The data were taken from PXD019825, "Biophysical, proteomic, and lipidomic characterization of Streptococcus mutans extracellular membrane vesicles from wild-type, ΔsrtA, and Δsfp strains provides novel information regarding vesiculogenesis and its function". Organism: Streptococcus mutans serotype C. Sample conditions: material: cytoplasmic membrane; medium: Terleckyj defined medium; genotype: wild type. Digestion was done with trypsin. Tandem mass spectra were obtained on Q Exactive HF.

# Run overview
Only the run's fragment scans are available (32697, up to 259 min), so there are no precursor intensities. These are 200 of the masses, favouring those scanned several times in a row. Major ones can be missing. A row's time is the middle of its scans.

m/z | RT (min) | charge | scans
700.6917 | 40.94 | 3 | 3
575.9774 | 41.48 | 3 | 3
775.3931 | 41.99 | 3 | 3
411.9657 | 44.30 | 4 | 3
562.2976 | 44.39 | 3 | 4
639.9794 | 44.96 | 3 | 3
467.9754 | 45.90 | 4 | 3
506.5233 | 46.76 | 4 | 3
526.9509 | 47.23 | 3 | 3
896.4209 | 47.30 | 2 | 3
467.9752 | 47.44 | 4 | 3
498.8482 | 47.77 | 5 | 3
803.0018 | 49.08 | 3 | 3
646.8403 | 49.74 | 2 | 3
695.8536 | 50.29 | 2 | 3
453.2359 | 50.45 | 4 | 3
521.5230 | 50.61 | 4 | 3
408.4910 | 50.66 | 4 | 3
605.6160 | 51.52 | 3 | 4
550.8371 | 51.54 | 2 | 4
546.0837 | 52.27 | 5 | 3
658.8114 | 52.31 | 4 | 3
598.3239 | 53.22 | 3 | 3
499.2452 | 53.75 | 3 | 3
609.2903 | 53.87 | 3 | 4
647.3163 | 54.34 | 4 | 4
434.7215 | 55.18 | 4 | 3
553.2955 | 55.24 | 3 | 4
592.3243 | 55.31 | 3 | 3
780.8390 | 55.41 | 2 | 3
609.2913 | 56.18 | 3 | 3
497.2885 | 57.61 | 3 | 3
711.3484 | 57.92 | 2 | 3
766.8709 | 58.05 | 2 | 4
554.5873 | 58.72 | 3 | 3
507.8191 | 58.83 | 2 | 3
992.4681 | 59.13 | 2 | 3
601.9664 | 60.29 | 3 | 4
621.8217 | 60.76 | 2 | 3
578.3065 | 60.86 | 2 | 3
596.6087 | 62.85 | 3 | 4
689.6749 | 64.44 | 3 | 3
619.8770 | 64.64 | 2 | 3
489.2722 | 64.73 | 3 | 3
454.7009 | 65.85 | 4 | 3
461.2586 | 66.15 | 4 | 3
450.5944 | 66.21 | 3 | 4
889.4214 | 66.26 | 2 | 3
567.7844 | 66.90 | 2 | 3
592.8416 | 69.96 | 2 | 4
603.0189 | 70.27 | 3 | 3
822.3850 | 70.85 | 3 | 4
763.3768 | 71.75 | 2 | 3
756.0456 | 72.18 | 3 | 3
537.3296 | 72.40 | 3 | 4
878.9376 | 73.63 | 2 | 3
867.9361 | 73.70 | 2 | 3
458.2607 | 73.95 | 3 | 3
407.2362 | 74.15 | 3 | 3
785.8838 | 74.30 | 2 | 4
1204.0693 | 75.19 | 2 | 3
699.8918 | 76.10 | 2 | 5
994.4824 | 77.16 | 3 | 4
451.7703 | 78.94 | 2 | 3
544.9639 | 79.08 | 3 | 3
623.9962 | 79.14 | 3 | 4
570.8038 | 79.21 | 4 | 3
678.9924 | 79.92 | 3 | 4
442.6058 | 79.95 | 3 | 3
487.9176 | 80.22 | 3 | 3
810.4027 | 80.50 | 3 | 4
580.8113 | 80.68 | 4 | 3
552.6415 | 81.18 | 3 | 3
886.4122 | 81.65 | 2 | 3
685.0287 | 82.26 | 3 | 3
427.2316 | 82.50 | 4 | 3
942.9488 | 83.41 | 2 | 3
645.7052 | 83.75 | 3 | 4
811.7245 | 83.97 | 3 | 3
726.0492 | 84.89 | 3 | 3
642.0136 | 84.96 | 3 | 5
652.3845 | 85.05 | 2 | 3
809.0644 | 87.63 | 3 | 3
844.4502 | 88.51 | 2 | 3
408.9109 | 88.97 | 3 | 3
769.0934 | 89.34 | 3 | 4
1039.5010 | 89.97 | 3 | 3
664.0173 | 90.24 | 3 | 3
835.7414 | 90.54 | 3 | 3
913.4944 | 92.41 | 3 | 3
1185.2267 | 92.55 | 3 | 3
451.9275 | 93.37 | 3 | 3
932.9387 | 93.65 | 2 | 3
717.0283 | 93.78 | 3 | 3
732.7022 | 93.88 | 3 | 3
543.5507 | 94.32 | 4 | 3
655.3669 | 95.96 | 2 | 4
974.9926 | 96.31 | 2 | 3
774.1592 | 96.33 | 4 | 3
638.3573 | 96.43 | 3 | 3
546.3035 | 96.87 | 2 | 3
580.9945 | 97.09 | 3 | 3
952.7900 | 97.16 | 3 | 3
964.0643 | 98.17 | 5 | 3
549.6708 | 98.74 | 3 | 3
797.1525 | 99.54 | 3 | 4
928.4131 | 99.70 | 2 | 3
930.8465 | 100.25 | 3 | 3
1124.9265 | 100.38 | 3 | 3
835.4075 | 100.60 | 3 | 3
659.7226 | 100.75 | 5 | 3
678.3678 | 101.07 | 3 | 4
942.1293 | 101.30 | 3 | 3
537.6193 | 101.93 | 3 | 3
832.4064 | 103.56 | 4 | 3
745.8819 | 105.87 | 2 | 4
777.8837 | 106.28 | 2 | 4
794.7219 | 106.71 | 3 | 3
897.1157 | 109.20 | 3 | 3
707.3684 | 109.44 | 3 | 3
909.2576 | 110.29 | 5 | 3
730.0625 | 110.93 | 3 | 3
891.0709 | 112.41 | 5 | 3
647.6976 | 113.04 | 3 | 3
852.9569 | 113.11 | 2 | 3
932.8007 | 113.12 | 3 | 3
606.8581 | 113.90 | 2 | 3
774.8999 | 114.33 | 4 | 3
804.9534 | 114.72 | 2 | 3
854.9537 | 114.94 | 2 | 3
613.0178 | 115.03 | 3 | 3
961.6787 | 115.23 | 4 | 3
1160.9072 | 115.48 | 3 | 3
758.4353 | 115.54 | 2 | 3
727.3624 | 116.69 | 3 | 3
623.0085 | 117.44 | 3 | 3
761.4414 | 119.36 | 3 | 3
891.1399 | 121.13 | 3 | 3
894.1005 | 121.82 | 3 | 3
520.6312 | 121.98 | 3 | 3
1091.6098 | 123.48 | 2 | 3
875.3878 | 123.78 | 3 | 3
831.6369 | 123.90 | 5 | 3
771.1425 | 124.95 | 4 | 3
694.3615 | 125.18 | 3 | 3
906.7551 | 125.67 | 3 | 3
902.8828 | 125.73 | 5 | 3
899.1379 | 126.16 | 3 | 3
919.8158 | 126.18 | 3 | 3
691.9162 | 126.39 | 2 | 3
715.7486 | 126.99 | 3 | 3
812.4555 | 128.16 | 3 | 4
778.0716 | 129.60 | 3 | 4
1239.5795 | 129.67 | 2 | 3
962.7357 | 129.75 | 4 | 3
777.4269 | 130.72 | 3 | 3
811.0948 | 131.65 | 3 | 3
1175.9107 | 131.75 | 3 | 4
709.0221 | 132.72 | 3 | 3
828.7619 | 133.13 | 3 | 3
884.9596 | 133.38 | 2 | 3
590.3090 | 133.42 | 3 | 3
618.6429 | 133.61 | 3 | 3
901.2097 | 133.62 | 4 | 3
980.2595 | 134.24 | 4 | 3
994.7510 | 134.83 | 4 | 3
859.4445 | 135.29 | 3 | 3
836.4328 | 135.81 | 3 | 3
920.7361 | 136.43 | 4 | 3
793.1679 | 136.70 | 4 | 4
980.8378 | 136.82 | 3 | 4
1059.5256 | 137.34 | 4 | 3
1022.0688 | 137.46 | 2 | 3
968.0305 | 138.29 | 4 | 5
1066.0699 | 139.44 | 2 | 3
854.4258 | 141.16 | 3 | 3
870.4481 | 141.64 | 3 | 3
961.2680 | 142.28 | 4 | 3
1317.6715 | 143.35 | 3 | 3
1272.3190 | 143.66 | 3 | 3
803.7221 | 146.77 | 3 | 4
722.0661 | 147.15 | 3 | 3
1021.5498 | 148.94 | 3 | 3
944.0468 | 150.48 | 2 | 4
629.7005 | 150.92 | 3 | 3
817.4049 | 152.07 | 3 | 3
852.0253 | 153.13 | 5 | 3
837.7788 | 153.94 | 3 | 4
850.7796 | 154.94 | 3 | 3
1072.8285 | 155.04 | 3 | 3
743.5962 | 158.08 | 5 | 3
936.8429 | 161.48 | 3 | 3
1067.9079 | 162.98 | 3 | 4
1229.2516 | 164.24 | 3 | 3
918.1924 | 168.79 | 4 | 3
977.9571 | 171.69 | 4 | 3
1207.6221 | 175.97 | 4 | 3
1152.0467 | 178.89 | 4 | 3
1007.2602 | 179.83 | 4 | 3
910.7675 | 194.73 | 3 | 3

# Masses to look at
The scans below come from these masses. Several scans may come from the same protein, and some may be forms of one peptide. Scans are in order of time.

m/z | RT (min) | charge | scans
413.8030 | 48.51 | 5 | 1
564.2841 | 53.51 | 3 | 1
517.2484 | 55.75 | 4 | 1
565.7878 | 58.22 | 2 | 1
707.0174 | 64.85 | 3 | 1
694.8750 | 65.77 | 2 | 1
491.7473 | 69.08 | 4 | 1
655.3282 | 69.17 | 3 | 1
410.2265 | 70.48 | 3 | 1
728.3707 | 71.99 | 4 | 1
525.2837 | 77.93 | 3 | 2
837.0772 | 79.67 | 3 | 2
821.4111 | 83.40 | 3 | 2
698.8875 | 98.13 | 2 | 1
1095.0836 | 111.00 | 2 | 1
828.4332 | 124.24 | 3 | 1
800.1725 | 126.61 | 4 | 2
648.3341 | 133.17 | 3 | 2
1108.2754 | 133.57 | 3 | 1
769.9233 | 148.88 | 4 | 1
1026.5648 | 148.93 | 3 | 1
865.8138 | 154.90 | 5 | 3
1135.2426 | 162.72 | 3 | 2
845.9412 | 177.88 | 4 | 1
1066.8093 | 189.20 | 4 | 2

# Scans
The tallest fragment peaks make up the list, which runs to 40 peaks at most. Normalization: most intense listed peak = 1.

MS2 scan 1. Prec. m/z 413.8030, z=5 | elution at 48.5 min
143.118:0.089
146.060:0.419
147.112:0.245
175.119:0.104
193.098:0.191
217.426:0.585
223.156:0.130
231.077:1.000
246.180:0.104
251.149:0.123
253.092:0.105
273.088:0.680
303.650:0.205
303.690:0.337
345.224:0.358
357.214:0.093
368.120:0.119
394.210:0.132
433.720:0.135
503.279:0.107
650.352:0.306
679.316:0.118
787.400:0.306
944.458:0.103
Peak identities: 147.112 y1, 246.180 y2, 357.214 y3-NH3, 368.120 int DDH, 394.210 y6²⁺, 503.279 y4, 650.352 y5, 787.400 y6
Candidate peptides:
#1 NGYDDHINVHLHFEQVK - probable, 90%

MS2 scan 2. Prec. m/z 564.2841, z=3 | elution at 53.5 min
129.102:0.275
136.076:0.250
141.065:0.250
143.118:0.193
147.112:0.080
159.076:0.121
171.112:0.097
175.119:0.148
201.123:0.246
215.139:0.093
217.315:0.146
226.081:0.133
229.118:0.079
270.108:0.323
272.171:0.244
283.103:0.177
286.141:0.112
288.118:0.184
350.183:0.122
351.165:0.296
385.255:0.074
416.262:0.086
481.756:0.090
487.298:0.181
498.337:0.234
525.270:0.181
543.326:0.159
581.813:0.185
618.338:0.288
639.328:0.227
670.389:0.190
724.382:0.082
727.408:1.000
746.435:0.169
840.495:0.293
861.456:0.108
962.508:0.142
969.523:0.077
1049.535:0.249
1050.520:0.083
Peak identities: 175.119 y1, 226.081 b2-H2O, 283.103 b3-H2O, 286.141 int GID, 416.262 y3, 481.756 y8²⁺, 487.298 y4, 525.270 y9²⁺, 581.813 y10²⁺, 618.338 y5, 639.328 y11²⁺, 724.382 y13²⁺, 746.435 y6, 861.456 y7, 962.508 y8, 1049.535 y9
Candidate peptides:
#1 ENGIDLSTDKMALQR - confident, 99%

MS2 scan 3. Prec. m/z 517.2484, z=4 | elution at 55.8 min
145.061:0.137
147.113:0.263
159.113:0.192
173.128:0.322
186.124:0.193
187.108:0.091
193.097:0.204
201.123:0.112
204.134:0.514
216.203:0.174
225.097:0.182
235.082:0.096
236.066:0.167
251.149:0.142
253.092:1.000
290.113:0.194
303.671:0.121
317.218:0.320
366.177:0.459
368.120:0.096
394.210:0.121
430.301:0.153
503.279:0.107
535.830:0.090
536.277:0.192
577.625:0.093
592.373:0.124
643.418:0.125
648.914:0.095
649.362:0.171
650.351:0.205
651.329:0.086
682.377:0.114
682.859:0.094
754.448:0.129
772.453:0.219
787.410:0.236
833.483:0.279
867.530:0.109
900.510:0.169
Relative to scan 1, this peptide measures about 0.99 Da heavier. Recurring here: that scan's y1, y4, y5, y6 and y6²⁺.
Peak identities: 145.061 a2, 147.113 y1, 394.210 y6²⁺, 503.279 y4, 577.625 y14³⁺, 650.351 y5, 682.377 y11²⁺, 787.410 y6
Candidate peptides:
#1 N(+0.98)GYDDHINVHLHFEQVK - probable, 85%

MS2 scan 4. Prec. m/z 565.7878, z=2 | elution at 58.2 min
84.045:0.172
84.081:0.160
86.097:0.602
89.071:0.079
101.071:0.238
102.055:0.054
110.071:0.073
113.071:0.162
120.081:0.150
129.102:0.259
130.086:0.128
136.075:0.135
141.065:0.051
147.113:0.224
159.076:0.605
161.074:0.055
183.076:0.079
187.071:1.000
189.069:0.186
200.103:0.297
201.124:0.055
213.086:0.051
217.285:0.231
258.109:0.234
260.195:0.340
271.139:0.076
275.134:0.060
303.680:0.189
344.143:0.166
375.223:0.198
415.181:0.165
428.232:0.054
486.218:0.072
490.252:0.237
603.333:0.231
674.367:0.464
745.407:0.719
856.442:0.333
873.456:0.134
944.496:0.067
Peak identities: 84.045 Q-NH3 immonium, 84.081 K-NH3 immonium, 86.097 L/I immonium, 101.071 Q immonium, 129.102 y1-H2O, 130.086 y1-NH3, 147.113 y1, 159.076 a2, 187.071 b2, 200.103 int AQ, 258.109 b3, 260.195 y2, 271.139 int AAQ, 344.143 int LDD, 375.223 y3, 415.181 int ALDD, 428.232 y8-H2O²⁺, 490.252 y4, 603.333 y5, 674.367 y6, 745.407 y7, 856.442 y8-NH3, 873.456 y8, 944.496 y9
Candidate peptides:
#1 DAAQAALDDLK - confident, 99%

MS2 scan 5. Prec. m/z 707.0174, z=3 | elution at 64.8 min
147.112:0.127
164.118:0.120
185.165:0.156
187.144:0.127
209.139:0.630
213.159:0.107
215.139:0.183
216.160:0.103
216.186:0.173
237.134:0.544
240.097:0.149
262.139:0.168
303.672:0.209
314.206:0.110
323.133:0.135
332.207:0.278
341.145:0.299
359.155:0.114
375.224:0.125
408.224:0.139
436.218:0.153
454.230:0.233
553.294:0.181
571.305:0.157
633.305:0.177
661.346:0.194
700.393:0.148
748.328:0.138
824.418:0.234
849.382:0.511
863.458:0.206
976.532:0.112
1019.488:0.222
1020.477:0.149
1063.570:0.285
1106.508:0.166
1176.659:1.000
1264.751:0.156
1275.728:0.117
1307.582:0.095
Peak identities: 147.112 y1, 240.097 b2-H2O, 262.139 y2, 314.206 int TIV, 341.145 b3-H2O, 359.155 b3, 375.224 y3, 454.230 b4-H2O, 553.294 b5-H2O, 571.305 b5, 633.305 y5, 748.328 y6, 824.418 y15²⁺, 849.382 y7, 1019.488 y9, 1106.508 y10, 1307.582 y12
Candidate peptides:
#1 EQTIVIQSNSGLTDEEIDK - confident, 99%
Likely co-fragmented peptide: HVLSIYPEVSIR, charge 2, m/z 706.90; its peaks: 237.134 b2, 700.393 y6, 863.458 y7, 1063.570 y9, 1176.659 y10, 1275.728 y11

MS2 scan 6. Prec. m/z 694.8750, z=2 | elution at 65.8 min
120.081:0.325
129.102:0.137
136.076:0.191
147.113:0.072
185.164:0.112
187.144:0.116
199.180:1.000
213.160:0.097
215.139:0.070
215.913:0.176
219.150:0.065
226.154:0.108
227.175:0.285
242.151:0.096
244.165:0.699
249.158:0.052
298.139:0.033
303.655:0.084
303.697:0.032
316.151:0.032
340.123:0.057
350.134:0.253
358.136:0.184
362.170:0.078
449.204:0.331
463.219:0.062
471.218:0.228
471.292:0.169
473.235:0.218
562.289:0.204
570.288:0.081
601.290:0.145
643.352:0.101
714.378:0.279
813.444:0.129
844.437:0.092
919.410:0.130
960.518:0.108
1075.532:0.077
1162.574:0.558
Peak identities: 120.081 F immonium, 129.102 y1-H2O, 147.113 y1, 185.164 int VI-CO, 199.180 a2, 213.160 int VI, 226.154 y2-H2O, 227.175 b2, 242.151 int IQ, 244.165 y2, 298.139 int ISD-H2O, 316.151 int ISD, 350.134 int SDF, 358.136 int QGGD, 362.170 int DFV, 449.204 int SDFV, 463.219 int ISDF, 473.235 y5, 601.290 y6, 714.378 y7, 813.444 y8, 960.518 y9, 1075.532 y10, 1162.574 y11
Candidate peptides:
#1 IISDFVIQGGDPK - confident, 99%

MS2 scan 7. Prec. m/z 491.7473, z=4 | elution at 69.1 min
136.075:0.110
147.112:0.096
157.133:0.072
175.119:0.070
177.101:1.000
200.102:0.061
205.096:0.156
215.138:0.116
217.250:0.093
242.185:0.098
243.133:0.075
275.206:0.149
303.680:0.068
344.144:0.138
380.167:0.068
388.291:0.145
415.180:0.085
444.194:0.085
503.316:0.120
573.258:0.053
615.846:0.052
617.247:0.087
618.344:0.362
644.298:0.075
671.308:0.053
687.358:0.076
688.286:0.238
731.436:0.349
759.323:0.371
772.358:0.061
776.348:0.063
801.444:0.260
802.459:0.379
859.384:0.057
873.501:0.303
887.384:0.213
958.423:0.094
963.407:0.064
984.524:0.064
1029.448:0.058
Peak identities: 147.112 y1, 177.101 a2, 200.102 int AQ, 205.096 b2, 242.185 int LK, 275.206 y2, 344.144 int LDD, 388.291 y3, 415.180 int ALDD, 503.316 y4, 618.344 y5, 802.459 y7, 873.501 y8, 963.407 b9, 984.524 y9-NH3
Candidate peptides:
#1 GFDTERDAAQAALDDLKK - confident, 99%

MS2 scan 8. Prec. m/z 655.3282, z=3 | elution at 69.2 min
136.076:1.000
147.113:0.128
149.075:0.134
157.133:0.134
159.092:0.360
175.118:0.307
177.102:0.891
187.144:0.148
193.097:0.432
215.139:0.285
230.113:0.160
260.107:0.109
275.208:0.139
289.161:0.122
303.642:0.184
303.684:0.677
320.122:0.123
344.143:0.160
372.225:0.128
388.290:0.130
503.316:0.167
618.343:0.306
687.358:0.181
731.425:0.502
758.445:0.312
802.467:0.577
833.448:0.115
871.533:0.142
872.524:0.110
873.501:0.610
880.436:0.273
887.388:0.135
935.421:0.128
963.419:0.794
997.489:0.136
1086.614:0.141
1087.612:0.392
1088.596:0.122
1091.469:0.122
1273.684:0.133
Same neutral mass as scan 7, at another charge and at about the same time. Shared peaks include that scan's b9, y1, y2, y3, y4, y5, y7 and y8.
Peak identities: 147.113 y1, 177.102 a2, 275.208 y2, 320.122 b3, 344.143 int LDD, 388.290 y3, 503.316 y4, 618.343 y5, 731.425 y6, 802.467 y7, 873.501 y8, 880.436 y16²⁺, 935.421 a9, 963.419 b9, 1091.469 b10
Candidate peptides:
#1 GFDTERDAAQAALDDLKK - confident, 99%

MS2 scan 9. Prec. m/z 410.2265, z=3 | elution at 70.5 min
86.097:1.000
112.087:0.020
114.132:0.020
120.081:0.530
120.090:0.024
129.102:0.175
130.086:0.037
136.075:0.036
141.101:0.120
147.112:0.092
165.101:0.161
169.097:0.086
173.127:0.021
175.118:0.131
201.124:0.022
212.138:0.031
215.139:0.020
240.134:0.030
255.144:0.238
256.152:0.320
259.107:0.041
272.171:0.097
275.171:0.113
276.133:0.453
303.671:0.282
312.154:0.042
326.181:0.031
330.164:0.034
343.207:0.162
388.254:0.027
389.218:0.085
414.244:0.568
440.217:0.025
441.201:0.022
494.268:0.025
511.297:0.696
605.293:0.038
Peak identities: 86.097 L/I immonium, 112.087 R-NH3 immonium, 120.081 F immonium, 141.101 int PA-CO, 169.097 int PA, 175.118 y1, 215.139 int LT, 240.134 int PAA, 255.144 y2-NH3, 256.152 y5²⁺, 259.107 b2-NH3, 272.171 y2, 276.133 b2, 312.154 int LTD-H2O, 326.181 y3-NH3, 330.164 int LTD, 343.207 y3, 389.218 b3, 414.244 y4, 494.268 y5-NH3, 511.297 y5, 605.293 b5
Candidate peptides:
#1 FQLTDIPAAPR - confident, 99%

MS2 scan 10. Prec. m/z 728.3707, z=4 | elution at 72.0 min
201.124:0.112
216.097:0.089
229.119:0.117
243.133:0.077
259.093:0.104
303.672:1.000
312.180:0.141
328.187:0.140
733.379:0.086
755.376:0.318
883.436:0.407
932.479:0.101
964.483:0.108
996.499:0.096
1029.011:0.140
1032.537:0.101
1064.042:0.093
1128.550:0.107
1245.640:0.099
Peak identities: 312.180 y2, 328.187 int VDL, 755.376 y6, 883.436 y7, 932.479 y16-CH4SO²⁺, 964.483 y16²⁺, 1128.550 y19²⁺
Candidate peptides:
#1 VVVDLEEAQTERPTISM(+15.99)IQSQVEHR - probable, 90%

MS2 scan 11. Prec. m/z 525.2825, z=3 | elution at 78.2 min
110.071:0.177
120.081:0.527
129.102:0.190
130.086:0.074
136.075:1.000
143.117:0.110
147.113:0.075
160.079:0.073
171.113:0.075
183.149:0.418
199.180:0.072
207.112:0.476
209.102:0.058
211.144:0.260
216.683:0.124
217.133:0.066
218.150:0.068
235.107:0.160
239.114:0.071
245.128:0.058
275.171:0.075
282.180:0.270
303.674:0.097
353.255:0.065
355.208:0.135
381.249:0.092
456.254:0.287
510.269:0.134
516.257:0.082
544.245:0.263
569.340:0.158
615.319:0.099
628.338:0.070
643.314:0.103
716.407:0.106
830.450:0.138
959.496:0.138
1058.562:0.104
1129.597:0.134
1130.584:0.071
Peak identities: 110.071 H immonium, 120.081 F immonium, 129.102 y1-H2O, 130.086 y1-NH3, 136.075 Y immonium, 143.117 int AV-CO, 147.113 y1, 171.113 int AV, 183.149 int PL-CO, 207.112 a2, 209.102 int HA, 211.144 int PL, 218.150 y2, 235.107 b2, 239.114 int TH, 282.180 int APL, 355.208 y3, 381.249 int PLAV, 456.254 y4, 569.340 y5, 716.407 y6, 830.450 y7, 959.496 y8, 1058.562 y9, 1129.597 y10
Candidate peptides:
#1 YAPLAVENFLTHAK - confident, 99%

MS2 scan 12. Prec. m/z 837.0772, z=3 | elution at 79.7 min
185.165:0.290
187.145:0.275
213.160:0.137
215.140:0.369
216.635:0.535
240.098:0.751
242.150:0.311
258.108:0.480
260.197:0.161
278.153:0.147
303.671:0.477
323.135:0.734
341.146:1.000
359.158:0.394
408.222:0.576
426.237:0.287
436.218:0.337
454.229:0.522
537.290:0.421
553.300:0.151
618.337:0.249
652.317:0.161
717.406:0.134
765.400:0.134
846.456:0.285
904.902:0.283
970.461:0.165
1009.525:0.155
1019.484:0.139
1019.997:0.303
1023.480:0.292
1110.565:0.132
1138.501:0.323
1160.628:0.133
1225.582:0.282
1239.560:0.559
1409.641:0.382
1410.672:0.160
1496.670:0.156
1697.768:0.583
Relative to scan 5, this peptide measures about 390.18 Da heavier. The peaks in common include scan 5's b3. Moved by the same mass: scan 5's y1 to 537.290 (y4 here), y2 to 652.317 (y5 here), y3 to 765.400 (y6 here), y5 to 1023.480 (y8 here), y6 to 1138.501 (y9 here).
Peak identities: 185.165 int IV-CO, 187.145 int TI-CO, 213.160 int IV, 215.140 int TI, 240.098 b2-H2O, 242.150 int IQ, 258.108 b2, 278.153 y2, 341.146 b3-H2O, 359.158 b3, 454.229 b4-H2O, 537.290 y4, 553.300 b5-H2O, 652.317 y5, 765.400 y6, 904.902 y16-NH3²⁺, 1019.484 y18²⁺, 1023.480 y8, 1138.501 y9, 1239.560 y10, 1409.641 y12, 1496.670 y13, 1697.768 y15
Candidate peptides:
#1 EQTIVIQSNSGLTDEEIDKMMK - confident, 99%

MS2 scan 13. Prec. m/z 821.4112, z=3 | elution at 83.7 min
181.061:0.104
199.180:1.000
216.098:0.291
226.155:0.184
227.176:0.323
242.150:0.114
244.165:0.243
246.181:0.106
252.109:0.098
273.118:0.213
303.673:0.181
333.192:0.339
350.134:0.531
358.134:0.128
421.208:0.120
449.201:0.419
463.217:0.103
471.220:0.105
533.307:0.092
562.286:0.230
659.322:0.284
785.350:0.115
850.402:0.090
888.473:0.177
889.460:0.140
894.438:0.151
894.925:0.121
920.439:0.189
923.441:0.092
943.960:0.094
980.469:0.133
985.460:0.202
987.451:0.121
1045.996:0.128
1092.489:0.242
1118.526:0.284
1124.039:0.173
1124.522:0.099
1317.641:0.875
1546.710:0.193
Against scan 6, this peptide measures about 1073.48 Da heavier. Shared peaks include that scan's b2. Moved by the same mass: that scan's y2 to 1317.641 (y13 here), y5 to 1546.710 (y16 here).
Peak identities: 199.180 a2, 226.155 int PK, 227.176 b2, 242.150 int IQ, 333.192 y2, 350.134 int SDF, 358.134 int QGGD, 449.201 int SDFV, 463.217 int ISDF, 533.307 y4, 659.322 y13²⁺, 894.438 y18²⁺, 920.439 y9, 943.960 y19²⁺, 1092.489 y11, 1118.526 y22²⁺, 1317.641 y13, 1546.710 y16
Candidate peptides:
#1 IISDFVIQGGDPKGDGSGGESIWK - probable, 90%

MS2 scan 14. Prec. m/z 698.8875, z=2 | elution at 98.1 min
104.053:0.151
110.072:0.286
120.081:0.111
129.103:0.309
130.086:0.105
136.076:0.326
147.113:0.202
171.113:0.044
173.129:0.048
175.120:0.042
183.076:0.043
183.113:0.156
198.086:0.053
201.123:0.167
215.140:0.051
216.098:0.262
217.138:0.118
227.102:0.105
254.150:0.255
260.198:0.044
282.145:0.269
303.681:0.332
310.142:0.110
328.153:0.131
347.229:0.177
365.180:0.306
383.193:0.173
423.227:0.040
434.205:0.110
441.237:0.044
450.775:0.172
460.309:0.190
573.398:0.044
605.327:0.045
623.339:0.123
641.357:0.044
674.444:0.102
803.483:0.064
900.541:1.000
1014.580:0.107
Peak identities: 129.103 y1-H2O, 130.086 y1-NH3, 147.113 y1, 171.113 int AV, 173.129 int VT-CO, 183.076 b2, 183.113 int VT-H2O, 198.086 int TN-H2O, 201.123 int VT, 215.140 int TI, 216.098 int TN, 227.102 int PE, 254.150 a3, 260.198 y2, 282.145 b3, 310.142 int PET-H2O, 328.153 int PET, 347.229 y3, 365.180 b4-H2O, 383.193 b4, 441.237 int PETI, 450.775 y8²⁺, 460.309 y4, 573.398 y5, 674.444 y6, 803.483 y7, 900.541 y8, 1014.580 y9
Candidate peptides:
#1 (-17.03)-QAVTNPETILSIK - confident, 99%

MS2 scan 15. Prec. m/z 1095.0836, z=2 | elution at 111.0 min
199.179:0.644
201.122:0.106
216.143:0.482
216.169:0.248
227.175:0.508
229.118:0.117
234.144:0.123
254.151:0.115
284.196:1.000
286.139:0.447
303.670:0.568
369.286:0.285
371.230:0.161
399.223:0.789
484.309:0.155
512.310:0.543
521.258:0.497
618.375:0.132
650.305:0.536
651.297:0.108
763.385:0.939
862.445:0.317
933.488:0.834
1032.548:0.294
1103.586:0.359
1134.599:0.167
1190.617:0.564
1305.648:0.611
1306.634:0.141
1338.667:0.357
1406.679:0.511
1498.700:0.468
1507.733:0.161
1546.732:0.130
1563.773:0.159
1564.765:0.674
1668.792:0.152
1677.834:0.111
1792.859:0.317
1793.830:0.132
Peak identities: 199.179 a2, 201.122 int ID-CO, 227.175 b2, 229.118 int ID, 234.144 y2, 284.196 b3, 286.139 int GID, 399.223 int IGID, 484.309 a5, 512.310 b5, 521.258 y5, 650.305 y6, 763.385 y7, 862.445 y8, 933.488 y9, 1032.548 y10, 1103.586 y11, 1190.617 y12, 1305.648 y13, 1406.679 y14, 1507.733 y15, 1546.732 y16-H2O, 1564.765 y16, 1677.834 y17, 1792.859 y18
Candidate peptides:
#1 IIGIDLGTTN(+0.98)SAVAVLEGTESK - confident, 99%

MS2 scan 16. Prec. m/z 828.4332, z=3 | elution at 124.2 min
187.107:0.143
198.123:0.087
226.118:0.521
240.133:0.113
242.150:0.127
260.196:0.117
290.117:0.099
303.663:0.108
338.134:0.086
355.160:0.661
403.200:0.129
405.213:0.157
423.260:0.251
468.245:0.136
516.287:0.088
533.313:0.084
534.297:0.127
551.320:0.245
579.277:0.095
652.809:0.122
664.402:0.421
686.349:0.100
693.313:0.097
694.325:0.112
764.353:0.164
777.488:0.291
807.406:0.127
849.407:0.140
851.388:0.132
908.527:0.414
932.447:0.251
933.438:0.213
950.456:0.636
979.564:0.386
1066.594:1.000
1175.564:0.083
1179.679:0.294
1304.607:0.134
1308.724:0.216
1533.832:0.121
Peak identities: 187.107 b2, 198.123 int PQ-CO, 226.118 int PQ, 240.133 b3-H2O, 242.150 int LQ, 260.196 y2, 290.117 int SAM, 355.160 b4-NH3, 403.200 int ISAM, 405.213 int LQY, 423.260 y3, 468.245 int PQEI, 534.297 y4-NH3, 551.320 y4, 579.277 b11-H2O²⁺, 652.809 b12²⁺, 664.402 y5, 686.349 b7, 777.488 y6, 849.407 b8, 908.527 y7, 932.447 b9-H2O, 933.438 b9-NH3, 950.456 b9, 979.564 y8, 1066.594 y9, 1175.564 b11, 1179.679 y10, 1304.607 b12, 1308.724 y11, 1533.832 y13
Candidate peptides:
#1 VSANGKEYTPQEISAMILQYLK - confident, 99%

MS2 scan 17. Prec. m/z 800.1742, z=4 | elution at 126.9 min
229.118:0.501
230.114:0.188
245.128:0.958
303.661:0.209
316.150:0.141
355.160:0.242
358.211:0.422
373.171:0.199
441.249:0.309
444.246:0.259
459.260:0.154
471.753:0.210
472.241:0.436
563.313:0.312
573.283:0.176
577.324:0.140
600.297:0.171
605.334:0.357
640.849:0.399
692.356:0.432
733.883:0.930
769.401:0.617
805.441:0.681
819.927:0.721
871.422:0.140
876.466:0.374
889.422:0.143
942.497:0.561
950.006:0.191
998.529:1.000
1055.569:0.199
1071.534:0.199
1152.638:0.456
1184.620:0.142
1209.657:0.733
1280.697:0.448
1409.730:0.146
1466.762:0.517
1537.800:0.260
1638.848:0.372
Peak identities: 229.118 b2, 230.114 int TQ, 245.128 y2-NH3, 316.150 b3, 355.160 b4-H2O, 358.211 y3-NH3, 373.171 b4, 444.246 a5, 459.260 int PFIT, 471.753 y8²⁺, 472.241 b5, 563.313 y5, 573.283 b6, 605.334 y11²⁺, 640.849 y12²⁺, 692.356 y6, 733.883 y14²⁺, 769.401 y15²⁺, 805.441 y7, 819.927 y16²⁺, 871.422 b9-H2O, 876.466 y17²⁺, 889.422 b9, 942.497 y8, 950.006 y18²⁺, 998.529 y19²⁺, 1071.534 b11-H2O, 1152.638 y10, 1184.620 b12-H2O, 1209.657 y11, 1280.697 y12, 1409.730 y13, 1466.762 y14, 1537.800 y15, 1638.848 y16
Candidate peptides:
#1 DLSGVTSTQISLPFITAGEAGPLHLETSLSR - confident, 99%

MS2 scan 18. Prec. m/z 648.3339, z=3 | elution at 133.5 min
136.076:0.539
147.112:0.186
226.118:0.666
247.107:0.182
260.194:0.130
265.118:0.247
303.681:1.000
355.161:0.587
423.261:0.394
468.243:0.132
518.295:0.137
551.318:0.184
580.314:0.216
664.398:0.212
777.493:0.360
Relative to scan 16, the neutral mass is about 540.30 Da lighter. Shared peaks include that scan's y2, y3, y4, y5 and y6.
Peak identities: 136.076 Y immonium, 147.112 y1, 226.118 int PQ, 260.194 y2, 265.118 a2, 355.161 int PQE, 423.261 y3, 468.243 int PQEI, 518.295 int ILQY, 551.318 y4, 664.398 y5, 777.493 y6
Candidate peptides:
#1 EYTPQEISAM(+15.99)ILQYLK - probable, 90%

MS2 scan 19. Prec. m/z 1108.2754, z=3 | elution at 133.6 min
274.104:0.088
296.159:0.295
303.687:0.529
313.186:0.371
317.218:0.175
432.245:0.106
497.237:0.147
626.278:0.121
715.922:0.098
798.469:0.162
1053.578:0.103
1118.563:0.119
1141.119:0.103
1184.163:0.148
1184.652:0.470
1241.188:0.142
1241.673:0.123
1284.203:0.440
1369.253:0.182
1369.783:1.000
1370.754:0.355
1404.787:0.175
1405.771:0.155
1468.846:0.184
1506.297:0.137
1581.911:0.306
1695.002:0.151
Peak identities: 274.104 int SDA, 296.159 b3-NH3, 313.186 b3, 317.218 y3, 432.245 y4, 497.237 b5-H2O, 626.278 b7-NH3, 798.469 y8, 1184.163 y23²⁺, 1284.203 y25²⁺, 1369.253 y27²⁺, 1369.783 y14, 1404.787 y28²⁺, 1468.846 y15, 1581.911 y16, 1695.002 y17
Candidate peptides:
#1 QALSDAGLSLSEIDEVILVGGSTRIPAVVDAVK - probable, 90%

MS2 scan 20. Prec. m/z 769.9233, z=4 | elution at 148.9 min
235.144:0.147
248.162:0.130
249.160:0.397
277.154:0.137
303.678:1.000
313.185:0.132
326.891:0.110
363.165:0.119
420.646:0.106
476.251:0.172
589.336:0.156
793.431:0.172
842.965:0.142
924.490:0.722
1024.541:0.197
Peak identities: 248.162 y2, 249.160 a2, 277.154 b2, 313.185 int QAI, 363.165 int YQA, 476.251 b4, 589.336 b5, 793.431 y14²⁺, 842.965 y15²⁺, 924.490 y16²⁺, 1024.541 y18²⁺
Candidate peptides:
#1 IYQAILGAAQTVYVLDDALRQDLAQVTK - probable, 90%

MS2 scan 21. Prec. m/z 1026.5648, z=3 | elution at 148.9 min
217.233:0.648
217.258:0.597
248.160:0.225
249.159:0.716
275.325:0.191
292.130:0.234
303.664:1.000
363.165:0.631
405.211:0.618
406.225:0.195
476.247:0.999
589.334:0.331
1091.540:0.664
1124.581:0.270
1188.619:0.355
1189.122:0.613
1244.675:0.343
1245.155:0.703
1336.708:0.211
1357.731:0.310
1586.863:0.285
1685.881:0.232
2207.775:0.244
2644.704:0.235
Relative to scan 20, the neutral mass is about 1.01 Da heavier. Shared peaks include scan 20's b4, b5 and y2.
Peak identities: 248.160 y2, 249.159 a2, 292.130 int YQ, 363.165 int YQA, 405.211 b3, 476.247 b4, 589.334 b5, 1124.581 y20²⁺, 1188.619 y22²⁺, 1189.122 y22²⁺ M+1, 1245.155 y23²⁺, 1357.731 y12
Candidate peptides:
#1 IYQAILGAAQ(+0.98)TVYVLDDALRQDLAQVTK - possible, 60%
#2 IYQAILGAAQTVYVLDDALRQ(+0.98)DLAQVTK - unlikely, 10%
#3 IYQAILGAAQTVYVLDDALRQDLAQVTK isolated at M+1 - unlikely, 10%
#4 IYQAILGAAQTVYVLDDALRQDLAQ(+0.98)VTK - unlikely, 10%
Deamidation and a 13C precursor both add about 1 Da.

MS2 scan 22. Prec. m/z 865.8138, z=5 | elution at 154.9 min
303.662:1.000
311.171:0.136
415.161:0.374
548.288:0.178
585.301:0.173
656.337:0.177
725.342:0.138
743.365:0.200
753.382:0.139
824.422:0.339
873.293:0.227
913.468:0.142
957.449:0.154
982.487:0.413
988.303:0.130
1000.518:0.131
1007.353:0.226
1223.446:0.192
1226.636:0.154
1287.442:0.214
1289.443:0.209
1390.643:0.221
Peak identities: none
Candidate peptides: unknown

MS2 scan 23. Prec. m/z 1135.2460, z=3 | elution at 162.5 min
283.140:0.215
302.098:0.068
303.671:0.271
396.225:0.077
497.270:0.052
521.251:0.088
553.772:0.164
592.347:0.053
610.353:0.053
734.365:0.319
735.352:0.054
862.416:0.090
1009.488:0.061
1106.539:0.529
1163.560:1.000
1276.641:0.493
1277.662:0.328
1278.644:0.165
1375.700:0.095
Peak identities: 283.140 int PNA, 302.098 int DGE, 396.225 int LPNA, 497.270 b5, 521.251 y4, 553.772 y10²⁺, 592.347 b6-H2O, 610.353 b6, 734.365 y7, 862.416 y8, 1009.488 y9, 1106.539 y10, 1163.560 y11, 1276.641 y12, 1375.700 y13
Candidate peptides:
#1 TLPNAIFTGFYLFDGEELVLGPFQGGVSC(+57.02)VR - probable, 90%

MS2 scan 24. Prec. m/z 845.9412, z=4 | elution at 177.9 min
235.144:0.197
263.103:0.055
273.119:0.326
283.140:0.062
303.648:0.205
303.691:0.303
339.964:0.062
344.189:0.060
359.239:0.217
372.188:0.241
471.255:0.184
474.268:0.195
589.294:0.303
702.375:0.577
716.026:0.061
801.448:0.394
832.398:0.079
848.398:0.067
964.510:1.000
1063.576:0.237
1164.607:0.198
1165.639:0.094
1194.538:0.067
Peak identities: 263.103 int DF, 273.119 b3, 344.189 a4, 359.239 y3, 372.188 b4, 471.255 b5, 474.268 y4, 589.294 y5, 702.375 y6, 801.448 y7, 832.398 b15²⁺, 964.510 y8, 1063.576 y9
Candidate peptides:
#1 SGQVVDFDPDKIYQAILGAAQTVYVLDDALR - probable, 90%

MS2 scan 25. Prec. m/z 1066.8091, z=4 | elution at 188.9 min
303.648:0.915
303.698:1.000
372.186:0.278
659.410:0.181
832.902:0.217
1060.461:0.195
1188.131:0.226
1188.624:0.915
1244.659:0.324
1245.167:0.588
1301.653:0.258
Peak identities: 372.186 b4, 659.410 y6, 1060.461 b10, 1188.131 y22²⁺, 1244.659 y23²⁺, 1245.167 y23²⁺ M+1, 1301.653 b12
Candidate peptides:
#1 SGQVVDFDPDKIYQAILGAAQTVYVLDDALRQDLAQVTK - possible, 60%

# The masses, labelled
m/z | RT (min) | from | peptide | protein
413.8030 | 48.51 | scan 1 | NGYDDHINVHLHFEQVK | ATP-cone domain-containing protein (A0AAX1K463)
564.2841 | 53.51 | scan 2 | ENGIDLSTDKMALQR | dnaK
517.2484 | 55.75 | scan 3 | N(+0.98)GYDDHINVHLHFEQVK | ATP-cone domain-containing protein (A0AAX1K463)
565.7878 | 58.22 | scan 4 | DAAQAALDDLK | dnaK
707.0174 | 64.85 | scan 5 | EQTIVIQSNSGLTDEEIDK | dnaK
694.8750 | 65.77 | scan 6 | IISDFVIQGGDPK | Peptidyl-prolyl cis-trans isomerase (Q8DSX6)
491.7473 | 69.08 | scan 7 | GFDTERDAAQAALDDLKK | dnaK
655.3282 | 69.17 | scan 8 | GFDTERDAAQAALDDLKK | dnaK
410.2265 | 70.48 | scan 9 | FQLTDIPAAPR | dnaK
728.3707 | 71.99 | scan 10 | VVVDLEEAQTERPTISM(+15.99)IQSQVEHR | ATP-cone domain-containing protein (A0AAX1K463)
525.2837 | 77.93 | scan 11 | YAPLAVENFLTHAK | Peptidyl-prolyl cis-trans isomerase (Q8DSX6)
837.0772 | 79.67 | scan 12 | EQTIVIQSNSGLTDEEIDKMMK | dnaK
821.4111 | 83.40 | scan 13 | IISDFVIQGGDPKGDGSGGESIWK | Peptidyl-prolyl cis-trans isomerase (Q8DSX6)
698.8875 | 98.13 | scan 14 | (-17.03)-QAVTNPETILSIK | dnaK
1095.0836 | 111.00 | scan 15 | IIGIDLGTTN(+0.98)SAVAVLEGTESK | dnaK
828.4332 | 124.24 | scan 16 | VSANGKEYTPQEISAMILQYLK | dnaK
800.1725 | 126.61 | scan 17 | DLSGVTSTQISLPFITAGEAGPLHLETSLSR | dnaK
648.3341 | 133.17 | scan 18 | EYTPQEISAM(+15.99)ILQYLK | dnaK
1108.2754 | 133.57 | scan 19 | QALSDAGLSLSEIDEVILVGGSTRIPAVVDAVK | dnaK
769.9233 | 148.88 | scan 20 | IYQAILGAAQTVYVLDDALRQDLAQVTK | ATP-cone domain-containing protein (A0AAX1K463)
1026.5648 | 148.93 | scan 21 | IYQAILGAAQ(+0.98)TVYVLDDALRQDLAQVTK (uncertain) | ATP-cone domain-containing protein (A0AAX1K463)
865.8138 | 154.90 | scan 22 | unassigned | -
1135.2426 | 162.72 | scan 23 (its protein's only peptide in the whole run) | TLPNAIFTGFYLFDGEELVLGPFQGGVSC(+57.02)VR | GAF domain-containing protein (Q8DT15) (rests on one peptide)
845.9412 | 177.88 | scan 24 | SGQVVDFDPDKIYQAILGAAQTVYVLDDALR | ATP-cone domain-containing protein (A0AAX1K463)
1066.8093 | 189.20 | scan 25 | SGQVVDFDPDKIYQAILGAAQTVYVLDDALRQDLAQVTK (uncertain) | ATP-cone domain-containing protein (A0AAX1K463), if the peptide is right

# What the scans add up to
- Scans 1, 3, 10, 20, 21 and 24: 4 peptides of ATP-cone domain-containing protein (IGS65_003270, A0AAX1K463). These scans cover residues 7-45, 47-71 and 96-112 of its 112 residues. Scan 25 may belong here too.
- Scans 2, 4, 5, 7, 8, 9, 12, 14, 15, 16, 17, 18 and 19: 12 peptides of Chaperone protein DnaK (dnaK, O06942). These scans cover residues 4-25, 56-68, 77-98, 217-231, 242-272, 292-324, 427-437, 466-487 and 527-544 of its 612 residues.
- Scans 6, 11 and 13: 3 peptides of Peptidyl-prolyl cis-trans isomerase (SMU_1631, Q8DSX6). These scans cover residues 83-96 and 108-131 of its 258 residues.